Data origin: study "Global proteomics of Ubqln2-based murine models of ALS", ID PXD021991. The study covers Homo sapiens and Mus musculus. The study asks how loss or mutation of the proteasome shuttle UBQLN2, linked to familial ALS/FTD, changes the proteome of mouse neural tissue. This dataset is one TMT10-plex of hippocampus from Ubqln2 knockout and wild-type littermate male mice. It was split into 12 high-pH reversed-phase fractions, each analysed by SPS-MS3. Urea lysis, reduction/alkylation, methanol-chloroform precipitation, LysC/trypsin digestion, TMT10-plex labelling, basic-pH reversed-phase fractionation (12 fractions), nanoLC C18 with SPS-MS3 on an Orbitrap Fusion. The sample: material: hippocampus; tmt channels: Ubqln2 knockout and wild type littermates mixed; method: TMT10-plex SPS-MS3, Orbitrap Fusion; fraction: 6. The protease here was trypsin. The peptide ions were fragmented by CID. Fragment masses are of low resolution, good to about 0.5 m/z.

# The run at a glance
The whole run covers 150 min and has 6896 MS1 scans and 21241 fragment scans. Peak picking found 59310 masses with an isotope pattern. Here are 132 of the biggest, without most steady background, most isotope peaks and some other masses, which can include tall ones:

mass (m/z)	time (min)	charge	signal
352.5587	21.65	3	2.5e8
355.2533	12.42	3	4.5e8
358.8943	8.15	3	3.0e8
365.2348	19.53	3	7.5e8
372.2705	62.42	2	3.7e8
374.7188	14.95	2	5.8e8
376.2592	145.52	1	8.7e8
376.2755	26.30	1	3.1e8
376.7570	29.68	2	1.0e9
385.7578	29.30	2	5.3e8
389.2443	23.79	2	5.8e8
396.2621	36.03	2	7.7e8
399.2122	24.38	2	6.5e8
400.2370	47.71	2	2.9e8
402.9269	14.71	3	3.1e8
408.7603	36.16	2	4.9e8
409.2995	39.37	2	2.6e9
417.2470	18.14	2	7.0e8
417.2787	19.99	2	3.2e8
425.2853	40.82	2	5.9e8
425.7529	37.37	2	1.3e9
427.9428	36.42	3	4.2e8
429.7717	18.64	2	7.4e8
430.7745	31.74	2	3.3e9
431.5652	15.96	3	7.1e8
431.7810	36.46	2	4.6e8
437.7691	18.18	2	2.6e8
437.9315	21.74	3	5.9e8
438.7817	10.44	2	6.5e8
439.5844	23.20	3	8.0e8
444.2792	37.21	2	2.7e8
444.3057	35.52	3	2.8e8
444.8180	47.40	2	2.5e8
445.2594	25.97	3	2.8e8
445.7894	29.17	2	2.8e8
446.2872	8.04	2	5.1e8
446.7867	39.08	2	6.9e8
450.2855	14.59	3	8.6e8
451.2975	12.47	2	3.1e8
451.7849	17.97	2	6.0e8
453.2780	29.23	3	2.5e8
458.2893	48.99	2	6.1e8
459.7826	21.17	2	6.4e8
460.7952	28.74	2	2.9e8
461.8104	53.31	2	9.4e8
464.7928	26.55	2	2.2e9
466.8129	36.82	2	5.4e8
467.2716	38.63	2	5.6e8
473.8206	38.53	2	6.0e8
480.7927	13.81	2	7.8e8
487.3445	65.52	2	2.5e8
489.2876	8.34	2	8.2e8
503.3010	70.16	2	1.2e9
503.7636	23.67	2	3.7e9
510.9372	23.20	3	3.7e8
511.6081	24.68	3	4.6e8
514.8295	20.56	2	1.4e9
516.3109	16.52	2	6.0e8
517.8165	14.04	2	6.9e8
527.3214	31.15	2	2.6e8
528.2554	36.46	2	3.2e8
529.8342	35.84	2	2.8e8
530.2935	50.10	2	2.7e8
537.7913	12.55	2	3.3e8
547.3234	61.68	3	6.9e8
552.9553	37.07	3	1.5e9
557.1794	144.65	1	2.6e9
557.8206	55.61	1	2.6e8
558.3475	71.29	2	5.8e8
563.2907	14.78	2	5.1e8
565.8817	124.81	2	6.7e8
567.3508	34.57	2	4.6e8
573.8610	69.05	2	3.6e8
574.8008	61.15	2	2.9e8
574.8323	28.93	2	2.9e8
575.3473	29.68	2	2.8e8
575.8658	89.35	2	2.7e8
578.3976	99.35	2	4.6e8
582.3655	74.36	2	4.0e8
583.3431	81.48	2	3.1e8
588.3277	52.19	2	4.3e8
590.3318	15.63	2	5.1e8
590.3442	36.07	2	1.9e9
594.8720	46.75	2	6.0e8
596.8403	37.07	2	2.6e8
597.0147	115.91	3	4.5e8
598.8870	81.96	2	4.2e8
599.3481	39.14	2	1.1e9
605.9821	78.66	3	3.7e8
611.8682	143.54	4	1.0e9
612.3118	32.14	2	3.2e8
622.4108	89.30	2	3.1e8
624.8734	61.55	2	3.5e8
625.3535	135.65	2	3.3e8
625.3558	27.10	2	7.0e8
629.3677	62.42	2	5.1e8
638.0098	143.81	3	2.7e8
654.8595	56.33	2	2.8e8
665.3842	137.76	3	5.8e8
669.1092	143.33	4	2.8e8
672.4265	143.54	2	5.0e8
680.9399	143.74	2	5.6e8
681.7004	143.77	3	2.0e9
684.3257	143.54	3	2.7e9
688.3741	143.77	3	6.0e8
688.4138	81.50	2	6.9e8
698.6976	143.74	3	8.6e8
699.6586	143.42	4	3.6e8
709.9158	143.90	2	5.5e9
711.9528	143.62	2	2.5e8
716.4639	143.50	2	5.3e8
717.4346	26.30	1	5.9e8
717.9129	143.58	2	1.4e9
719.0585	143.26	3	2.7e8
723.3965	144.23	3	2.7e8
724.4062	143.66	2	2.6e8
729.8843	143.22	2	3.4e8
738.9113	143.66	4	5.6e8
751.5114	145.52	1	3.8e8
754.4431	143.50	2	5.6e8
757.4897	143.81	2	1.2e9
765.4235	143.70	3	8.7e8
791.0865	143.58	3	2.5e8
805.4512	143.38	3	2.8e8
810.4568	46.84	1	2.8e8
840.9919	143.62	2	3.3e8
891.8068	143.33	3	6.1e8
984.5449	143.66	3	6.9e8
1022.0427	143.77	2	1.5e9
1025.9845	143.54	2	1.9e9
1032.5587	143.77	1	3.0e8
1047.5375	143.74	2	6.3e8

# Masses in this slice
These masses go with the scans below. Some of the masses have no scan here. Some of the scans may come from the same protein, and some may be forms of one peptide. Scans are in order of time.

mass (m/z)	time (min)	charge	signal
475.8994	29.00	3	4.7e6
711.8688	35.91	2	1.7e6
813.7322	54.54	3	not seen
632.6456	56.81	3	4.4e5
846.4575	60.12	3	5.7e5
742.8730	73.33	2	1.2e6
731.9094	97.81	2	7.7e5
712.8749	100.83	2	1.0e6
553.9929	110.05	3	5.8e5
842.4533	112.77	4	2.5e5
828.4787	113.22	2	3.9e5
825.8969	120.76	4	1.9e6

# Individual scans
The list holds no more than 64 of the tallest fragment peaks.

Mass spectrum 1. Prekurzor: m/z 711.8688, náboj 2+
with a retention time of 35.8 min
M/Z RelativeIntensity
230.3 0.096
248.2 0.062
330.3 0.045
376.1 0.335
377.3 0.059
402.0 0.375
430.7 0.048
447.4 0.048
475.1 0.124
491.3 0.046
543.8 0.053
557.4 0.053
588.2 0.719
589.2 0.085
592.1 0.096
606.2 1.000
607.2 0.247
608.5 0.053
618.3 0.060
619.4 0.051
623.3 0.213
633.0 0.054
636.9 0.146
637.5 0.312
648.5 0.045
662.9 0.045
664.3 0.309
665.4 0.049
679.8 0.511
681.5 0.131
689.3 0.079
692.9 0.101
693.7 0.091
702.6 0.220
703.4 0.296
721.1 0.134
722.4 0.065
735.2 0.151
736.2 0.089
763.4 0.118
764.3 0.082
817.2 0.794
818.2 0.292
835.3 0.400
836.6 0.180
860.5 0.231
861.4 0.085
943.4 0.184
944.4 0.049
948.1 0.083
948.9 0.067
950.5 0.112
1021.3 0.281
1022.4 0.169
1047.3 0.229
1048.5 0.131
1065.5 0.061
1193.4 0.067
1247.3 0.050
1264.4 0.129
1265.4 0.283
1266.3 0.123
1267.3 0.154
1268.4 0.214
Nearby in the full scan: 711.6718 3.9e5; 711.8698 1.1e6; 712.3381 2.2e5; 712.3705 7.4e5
Top candidate: (+229.16)-GDADNDMVK(+229.16)
Assignment confidence: 0.99
Peak annotations:
- 376.1: y1
- 377.3: y1 isotope
- 402.0: b2
- 475.1: y2
- 588.2: b4
- 589.2: b4 isotope
- 606.2: y3
- 607.2: y3 isotope
- 702.6: precursor-H2O++
- 817.2: b6
- 818.2: b6 isotope
- 835.3: y5
- 948.1: b7
- 950.5: y6
- 1021.3: y7
- 1022.4: y7 isotope
- 1047.3: b8

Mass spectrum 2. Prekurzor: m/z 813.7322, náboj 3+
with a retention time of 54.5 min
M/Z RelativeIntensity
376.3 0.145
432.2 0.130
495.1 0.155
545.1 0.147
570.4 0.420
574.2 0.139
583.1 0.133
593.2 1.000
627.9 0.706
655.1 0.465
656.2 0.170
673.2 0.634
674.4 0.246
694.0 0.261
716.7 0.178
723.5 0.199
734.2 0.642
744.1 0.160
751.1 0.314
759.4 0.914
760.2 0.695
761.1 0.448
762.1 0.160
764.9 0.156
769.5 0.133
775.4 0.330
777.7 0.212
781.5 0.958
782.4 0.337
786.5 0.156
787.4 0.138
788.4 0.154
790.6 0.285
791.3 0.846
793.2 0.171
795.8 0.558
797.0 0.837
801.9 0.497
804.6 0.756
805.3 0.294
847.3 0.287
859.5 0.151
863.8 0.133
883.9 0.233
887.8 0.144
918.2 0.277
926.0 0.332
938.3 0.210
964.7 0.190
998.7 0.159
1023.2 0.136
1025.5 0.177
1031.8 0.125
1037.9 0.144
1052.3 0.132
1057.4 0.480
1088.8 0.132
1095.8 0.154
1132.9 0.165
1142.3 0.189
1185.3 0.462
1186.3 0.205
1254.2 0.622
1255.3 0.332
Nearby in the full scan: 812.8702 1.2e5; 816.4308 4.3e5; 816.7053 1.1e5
Top candidate: (+229.16)-QPAEPGTSQEPGLASSPSGC(+57.02)PR
Assignment confidence: 0.90
Peak annotations:
- 432.2: y3
- 593.2: y12++
- 655.1: b4
- 656.2: b4 isotope
- 673.2: y6
- 734.2: b5-H2O
- 760.2: y7
- 797.0: b14++
- 847.3: y8
- 883.9: b16++ or y18-H2O++
- 918.2: y9
- 1132.9: b21++
- 1185.3: y12
- 1186.3: y12 isotope

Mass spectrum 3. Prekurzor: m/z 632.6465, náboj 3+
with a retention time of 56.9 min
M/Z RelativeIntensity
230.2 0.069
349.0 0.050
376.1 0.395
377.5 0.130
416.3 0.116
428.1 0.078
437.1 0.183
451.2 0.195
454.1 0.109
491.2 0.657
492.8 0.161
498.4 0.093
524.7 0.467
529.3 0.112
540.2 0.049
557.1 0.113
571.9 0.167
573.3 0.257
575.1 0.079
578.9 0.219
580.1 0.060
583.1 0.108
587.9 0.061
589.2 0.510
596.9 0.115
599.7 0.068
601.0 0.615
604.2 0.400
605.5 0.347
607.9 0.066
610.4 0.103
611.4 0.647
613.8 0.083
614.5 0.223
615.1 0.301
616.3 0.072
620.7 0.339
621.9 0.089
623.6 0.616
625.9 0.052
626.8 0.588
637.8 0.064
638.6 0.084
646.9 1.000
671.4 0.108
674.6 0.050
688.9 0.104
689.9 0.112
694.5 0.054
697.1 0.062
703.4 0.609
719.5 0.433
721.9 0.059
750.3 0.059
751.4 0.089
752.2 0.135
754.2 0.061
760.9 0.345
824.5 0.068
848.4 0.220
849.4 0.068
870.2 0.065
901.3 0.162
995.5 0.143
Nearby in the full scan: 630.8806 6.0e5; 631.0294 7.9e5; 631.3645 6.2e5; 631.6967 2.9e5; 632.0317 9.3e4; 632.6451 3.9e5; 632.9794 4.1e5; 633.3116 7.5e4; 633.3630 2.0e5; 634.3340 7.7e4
Top candidate: (+229.16)-SHENGFM(+15.99)EDLDK(+229.16)
Assignment confidence: 0.99
Peak annotations:
- 349.0: b4++
- 376.1: y1
- 377.5: b5++
- 451.2: b6++
- 454.1: b2
- 491.2: y2
- 498.4: y6++
- 524.7: b7++
- 571.9: y7++
- 583.1: b3
- 589.2: b8++
- 604.2: y3
- 626.8: precursor-H2O+++
- 637.8: b9-H2O++
- 646.9: b9++
- 703.4: b10++
- 719.5: y4
- 721.9: y10++
- 752.2: b11-NH3++ or b11-H2O++
- 754.2: b5
- 760.9: b11++
- 848.4: y5
- 849.4: y5 isotope
- 901.3: b6
- 995.5: y6

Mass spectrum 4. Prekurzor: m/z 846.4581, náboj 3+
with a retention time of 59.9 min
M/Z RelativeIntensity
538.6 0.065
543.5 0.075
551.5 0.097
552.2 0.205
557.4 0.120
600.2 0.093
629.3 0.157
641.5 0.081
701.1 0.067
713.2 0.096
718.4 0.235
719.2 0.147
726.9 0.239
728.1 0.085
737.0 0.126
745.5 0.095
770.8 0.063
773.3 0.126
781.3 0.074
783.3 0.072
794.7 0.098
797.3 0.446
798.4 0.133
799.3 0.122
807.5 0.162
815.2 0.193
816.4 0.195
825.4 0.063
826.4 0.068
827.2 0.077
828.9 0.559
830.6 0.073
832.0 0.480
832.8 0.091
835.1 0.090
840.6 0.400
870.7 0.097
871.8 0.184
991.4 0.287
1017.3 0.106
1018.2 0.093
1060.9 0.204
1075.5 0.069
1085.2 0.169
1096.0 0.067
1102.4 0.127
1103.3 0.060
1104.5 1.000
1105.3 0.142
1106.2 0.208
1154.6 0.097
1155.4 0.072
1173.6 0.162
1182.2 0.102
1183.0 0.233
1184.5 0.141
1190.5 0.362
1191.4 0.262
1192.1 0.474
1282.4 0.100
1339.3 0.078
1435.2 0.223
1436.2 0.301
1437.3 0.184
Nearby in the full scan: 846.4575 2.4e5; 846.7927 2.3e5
Top candidate: (+229.16)-TPESTK(+229.16)PGPVC(+57.02)QPPVSQNR
Assignment confidence: 0.99
Peak annotations:
- 543.5: y9++
- 557.4: b3
- 600.2: b7++
- 641.5: y11++
- 726.9: b10++
- 797.3: y7
- 798.4: y7 isotope
- 840.6: precursor-H2O+++
- 991.4: y16++
- 1060.9: b16++
- 1102.4: b6
- 1103.3: b6 isotope
- 1104.5: y18++
- 1182.2: b18++
- 1184.5: y10

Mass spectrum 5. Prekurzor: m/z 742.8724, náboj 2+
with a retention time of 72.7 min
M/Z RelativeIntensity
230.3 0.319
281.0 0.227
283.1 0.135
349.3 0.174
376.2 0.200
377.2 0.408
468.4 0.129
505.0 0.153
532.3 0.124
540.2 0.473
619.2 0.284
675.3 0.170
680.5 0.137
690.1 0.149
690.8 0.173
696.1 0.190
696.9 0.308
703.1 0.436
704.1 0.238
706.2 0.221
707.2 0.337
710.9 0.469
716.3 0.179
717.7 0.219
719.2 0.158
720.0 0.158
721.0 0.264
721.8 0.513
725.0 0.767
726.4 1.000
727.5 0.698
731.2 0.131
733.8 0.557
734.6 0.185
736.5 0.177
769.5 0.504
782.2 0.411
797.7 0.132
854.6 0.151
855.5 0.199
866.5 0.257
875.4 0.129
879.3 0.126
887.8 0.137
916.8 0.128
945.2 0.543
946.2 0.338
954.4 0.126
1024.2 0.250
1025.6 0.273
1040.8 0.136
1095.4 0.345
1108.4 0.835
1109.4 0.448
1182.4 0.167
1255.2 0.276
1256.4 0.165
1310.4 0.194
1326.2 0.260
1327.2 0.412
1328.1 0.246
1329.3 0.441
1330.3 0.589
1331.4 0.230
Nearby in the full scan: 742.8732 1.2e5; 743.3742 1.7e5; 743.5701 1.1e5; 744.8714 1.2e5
Top candidate: (+229.16)-FYYYSAASQR
Assignment confidence: 0.99
Peak annotations:
- 377.2: b1
- 532.3: y5
- 540.2: b2
- 619.2: y6
- 675.3: a3
- 733.8: precursor-H2O++
- 782.2: y7
- 945.2: y8
- 946.2: y8 isotope
- 1024.2: b6
- 1095.4: b7
- 1108.4: y9
- 1109.4: y9 isotope
- 1182.4: b8
- 1310.4: b9

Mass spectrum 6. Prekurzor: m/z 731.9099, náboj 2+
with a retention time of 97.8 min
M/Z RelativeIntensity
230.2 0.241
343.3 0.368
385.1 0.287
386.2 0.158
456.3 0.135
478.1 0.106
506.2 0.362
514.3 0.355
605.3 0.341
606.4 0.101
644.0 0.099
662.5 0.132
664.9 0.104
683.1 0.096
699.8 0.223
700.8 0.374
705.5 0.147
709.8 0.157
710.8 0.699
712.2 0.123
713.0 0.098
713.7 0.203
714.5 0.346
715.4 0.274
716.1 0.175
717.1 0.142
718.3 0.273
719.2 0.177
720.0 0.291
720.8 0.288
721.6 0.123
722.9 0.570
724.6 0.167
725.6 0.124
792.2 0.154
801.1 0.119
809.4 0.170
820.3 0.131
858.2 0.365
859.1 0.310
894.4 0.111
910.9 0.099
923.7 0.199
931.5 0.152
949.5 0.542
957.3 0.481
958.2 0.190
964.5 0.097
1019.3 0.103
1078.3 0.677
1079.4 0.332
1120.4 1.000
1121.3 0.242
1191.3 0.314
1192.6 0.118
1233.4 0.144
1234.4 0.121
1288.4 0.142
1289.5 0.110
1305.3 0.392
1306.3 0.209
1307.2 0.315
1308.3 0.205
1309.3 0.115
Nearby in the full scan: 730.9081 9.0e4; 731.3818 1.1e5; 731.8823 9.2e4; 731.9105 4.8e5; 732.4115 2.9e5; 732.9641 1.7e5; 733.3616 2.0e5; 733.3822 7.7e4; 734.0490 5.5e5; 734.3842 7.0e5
Top candidate: (+229.16)-LYVGGTEELPR
Assignment confidence: 0.99
Peak annotations:
- 343.3: b1
- 385.1: y3
- 478.1: a2
- 506.2: b2
- 514.3: y4
- 605.3: b3
- 606.4: b3 isotope
- 662.5: b4
- 722.9: precursor-H2O++
- 801.1: y7
- 820.3: b6
- 858.2: y8
- 931.5: b7-H2O
- 949.5: b7
- 957.3: y9
- 958.2: y9 isotope
- 1078.3: b8
- 1079.4: b8 isotope
- 1120.4: y10
- 1121.3: y10 isotope
- 1191.3: b9

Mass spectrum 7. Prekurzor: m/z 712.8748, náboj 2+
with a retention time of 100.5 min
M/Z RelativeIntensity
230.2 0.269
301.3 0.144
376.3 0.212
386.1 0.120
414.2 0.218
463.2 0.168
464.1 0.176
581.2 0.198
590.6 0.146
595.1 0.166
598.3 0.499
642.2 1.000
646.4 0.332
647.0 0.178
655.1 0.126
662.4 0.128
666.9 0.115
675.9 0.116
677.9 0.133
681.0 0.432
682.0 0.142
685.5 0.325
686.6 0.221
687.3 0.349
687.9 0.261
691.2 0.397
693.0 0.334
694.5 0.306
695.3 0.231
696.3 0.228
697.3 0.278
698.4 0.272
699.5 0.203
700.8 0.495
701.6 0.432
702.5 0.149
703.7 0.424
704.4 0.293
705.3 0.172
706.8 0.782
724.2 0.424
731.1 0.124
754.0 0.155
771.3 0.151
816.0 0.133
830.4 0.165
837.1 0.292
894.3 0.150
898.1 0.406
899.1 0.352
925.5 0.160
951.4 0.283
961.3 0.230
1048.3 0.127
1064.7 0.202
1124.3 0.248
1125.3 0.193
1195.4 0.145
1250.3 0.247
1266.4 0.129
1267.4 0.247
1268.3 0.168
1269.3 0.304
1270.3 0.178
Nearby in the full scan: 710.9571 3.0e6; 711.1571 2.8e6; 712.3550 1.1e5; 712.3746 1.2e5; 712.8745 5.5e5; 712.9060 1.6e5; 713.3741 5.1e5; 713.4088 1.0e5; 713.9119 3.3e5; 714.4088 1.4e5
Top candidate: (+229.16)-AYMELGGLGER
Assignment confidence: 0.99
Peak annotations:
- 301.3: b1
- 464.1: b2
- 595.1: b3
- 703.7: precursor-H2O++
- 724.2: b4
- 830.4: y8
- 894.3: b6
- 951.4: b7
- 961.3: y9
- 1064.7: b8
- 1124.3: y10
- 1125.3: y10 isotope

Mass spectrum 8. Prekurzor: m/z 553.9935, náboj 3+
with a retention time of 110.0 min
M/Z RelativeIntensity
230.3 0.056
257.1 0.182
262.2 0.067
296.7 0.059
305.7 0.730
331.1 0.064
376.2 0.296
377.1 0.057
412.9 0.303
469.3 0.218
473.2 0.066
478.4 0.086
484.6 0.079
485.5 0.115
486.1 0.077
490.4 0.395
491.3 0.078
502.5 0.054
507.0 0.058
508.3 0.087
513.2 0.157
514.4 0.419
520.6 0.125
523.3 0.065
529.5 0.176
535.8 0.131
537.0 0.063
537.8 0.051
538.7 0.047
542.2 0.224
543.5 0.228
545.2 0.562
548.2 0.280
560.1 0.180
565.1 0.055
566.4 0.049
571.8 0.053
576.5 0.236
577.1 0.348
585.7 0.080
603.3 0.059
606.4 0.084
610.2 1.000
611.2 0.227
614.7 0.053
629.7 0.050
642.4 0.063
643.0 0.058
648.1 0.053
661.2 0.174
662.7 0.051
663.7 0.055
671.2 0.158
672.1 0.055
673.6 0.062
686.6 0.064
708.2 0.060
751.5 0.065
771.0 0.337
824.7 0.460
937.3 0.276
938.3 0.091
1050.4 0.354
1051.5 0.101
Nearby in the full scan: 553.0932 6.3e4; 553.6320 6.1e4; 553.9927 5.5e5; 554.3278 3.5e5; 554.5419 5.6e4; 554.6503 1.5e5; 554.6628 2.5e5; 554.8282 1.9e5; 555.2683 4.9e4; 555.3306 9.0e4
Top candidate: (+229.16)-YNPGYLLPHK(+229.16)
Assignment confidence: 0.99
Peak annotations:
- 257.1: y2++
- 305.7: y3++
- 376.2: y1
- 377.1: y1 isotope
- 412.9: b5++
- 469.3: b6++
- 507.0: b2
- 513.2: y2
- 548.2: precursor-H2O+++
- 577.1: y8++
- 610.2: y3
- 611.2: y3 isotope
- 661.2: b4
- 937.3: b6
- 938.3: b6 isotope
- 1050.4: b7
- 1051.5: b7 isotope

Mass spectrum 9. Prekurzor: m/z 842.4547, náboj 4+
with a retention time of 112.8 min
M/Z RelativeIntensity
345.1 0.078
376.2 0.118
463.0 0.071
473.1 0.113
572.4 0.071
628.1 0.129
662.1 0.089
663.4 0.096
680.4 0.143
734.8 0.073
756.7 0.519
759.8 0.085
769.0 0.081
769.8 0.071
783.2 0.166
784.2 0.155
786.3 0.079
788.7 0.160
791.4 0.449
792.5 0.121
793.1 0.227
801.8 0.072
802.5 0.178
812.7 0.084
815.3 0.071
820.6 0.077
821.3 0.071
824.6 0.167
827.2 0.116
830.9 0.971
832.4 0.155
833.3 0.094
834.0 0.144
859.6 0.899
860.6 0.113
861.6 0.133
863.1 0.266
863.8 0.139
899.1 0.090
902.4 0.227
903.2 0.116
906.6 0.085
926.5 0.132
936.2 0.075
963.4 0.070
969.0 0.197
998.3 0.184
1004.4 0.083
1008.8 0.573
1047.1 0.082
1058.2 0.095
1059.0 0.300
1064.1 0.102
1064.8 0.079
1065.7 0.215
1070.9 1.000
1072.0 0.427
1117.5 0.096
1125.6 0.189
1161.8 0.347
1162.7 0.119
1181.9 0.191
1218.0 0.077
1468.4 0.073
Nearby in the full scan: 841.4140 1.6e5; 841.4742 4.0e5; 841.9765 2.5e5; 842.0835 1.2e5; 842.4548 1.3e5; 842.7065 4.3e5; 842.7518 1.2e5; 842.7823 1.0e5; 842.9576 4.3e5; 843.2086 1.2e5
Top candidate: no confident match

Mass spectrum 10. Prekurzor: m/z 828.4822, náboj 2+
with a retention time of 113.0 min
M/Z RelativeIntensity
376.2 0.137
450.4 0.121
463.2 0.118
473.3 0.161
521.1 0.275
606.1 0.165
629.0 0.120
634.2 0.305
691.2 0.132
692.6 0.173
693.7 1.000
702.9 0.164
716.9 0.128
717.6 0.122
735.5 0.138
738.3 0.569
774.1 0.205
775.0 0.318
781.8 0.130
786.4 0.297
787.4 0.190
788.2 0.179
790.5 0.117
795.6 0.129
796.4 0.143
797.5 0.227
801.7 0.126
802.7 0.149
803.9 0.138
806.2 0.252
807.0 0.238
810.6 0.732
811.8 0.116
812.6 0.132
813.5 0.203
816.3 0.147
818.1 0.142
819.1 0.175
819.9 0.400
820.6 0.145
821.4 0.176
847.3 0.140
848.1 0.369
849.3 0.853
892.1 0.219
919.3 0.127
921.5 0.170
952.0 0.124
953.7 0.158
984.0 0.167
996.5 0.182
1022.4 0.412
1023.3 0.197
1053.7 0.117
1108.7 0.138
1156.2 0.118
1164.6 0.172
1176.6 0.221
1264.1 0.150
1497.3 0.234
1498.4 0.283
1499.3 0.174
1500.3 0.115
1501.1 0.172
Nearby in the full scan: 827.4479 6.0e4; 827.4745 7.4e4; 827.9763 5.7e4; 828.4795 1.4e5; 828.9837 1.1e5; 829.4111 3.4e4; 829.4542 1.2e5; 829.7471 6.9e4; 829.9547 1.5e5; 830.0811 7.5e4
Top candidate: (+229.16)-YGAITFGNVQK(+229.16)
Assignment confidence: 0.90
Peak annotations:
- 376.2: y1
- 521.1: b3
- 606.1: a4
- 634.2: b4
- 921.5: y6
- 1022.4: y7
- 1023.3: y7 isotope

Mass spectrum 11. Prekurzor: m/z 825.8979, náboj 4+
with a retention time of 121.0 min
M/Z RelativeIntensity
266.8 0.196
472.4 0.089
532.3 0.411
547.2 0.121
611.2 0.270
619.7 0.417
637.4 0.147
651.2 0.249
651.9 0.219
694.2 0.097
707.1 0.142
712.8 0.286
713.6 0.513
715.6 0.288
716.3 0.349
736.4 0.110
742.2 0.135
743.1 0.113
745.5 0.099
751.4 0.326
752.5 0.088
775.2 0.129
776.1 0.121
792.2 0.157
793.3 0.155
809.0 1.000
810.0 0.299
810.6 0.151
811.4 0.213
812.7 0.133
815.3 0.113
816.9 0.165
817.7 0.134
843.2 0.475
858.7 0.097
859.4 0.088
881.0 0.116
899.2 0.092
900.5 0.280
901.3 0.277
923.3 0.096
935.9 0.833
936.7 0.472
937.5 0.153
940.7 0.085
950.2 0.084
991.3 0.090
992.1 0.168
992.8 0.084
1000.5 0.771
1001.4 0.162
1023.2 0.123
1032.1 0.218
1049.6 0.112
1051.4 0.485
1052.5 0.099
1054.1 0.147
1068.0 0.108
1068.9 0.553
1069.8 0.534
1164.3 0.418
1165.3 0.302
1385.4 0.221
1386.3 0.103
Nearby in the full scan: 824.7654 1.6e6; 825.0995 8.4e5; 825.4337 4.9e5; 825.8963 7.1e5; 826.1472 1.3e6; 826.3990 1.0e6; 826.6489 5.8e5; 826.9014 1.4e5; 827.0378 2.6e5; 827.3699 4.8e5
Top candidate: (+229.16)-MWFDNQIHEADTTEDQSGATFDK(+229.16)R
Assignment confidence: 0.99
Peak annotations:
- 266.8: y2++
- 532.3: y2
- 547.2: b2
- 619.7: y9++
- 651.2: b8++
- 694.2: b3
- 716.3: b9++
- 751.4: b10++
- 792.2: y12++
- 809.0: b4 or b11++
- 843.2: y13++
- 859.4: b12++
- 900.5: y14++
- 923.3: b5
- 935.9: y15++
- 1000.5: y16++
- 1032.1: b15++
- 1051.4: b6
- 1052.5: b6 isotope
- 1068.9: y17++
- 1164.3: b7
- 1165.3: b7 isotope
- 1385.4: b22++

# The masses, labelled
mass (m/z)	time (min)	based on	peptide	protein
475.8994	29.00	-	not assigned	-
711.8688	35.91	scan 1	(+229.16)-GDADNDMVK(+229.16)	Abca2
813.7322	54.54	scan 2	(+229.16)-QPAEPGTSQEPGLASSPSGC(+57.02)PR	Abca2
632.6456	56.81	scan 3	(+229.16)-SHENGFM(+15.99)EDLDK(+229.16)	Grin1
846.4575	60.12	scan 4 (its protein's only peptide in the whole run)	(+229.16)-TPESTK(+229.16)PGPVC(+57.02)QPPVSQNR	Ankrd40 (rests on one peptide)
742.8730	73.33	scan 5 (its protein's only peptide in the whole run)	(+229.16)-FYYYSAASQR	Arhgap39 (rests on one peptide)
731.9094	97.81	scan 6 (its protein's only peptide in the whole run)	(+229.16)-LYVGGTEELPR	Usp35 (rests on one peptide)
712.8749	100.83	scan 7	(+229.16)-AYMELGGLGER	Atp1a2 (or a close relative)
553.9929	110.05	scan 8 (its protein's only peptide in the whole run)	(+229.16)-YNPGYLLPHK(+229.16)	Fuca2 (rests on one peptide)
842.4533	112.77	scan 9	not assigned	-
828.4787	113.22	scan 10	(+229.16)-YGAITFGNVQK(+229.16)	Abca2
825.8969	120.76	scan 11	(+229.16)-MWFDNQIHEADTTEDQSGATFDK(+229.16)R	Atp1a2

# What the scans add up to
- Scans 1, 2 and 10: 3 peptides of ATP-binding cassette sub-family A member 2 (Abca2, P41234). These scans cover residues 1223-1244, 1695-1705 and 2044-2052 of its 2434 residues.
- Scans 7 and 11: 2 peptides of Sodium/potassium-transporting ATPase subunit alpha-2 (Atp1a2, Q6PIE5). These scans cover residues 389-412 and 538-548 of its 1020 residues. 1 of the peptides could also come from a close relative.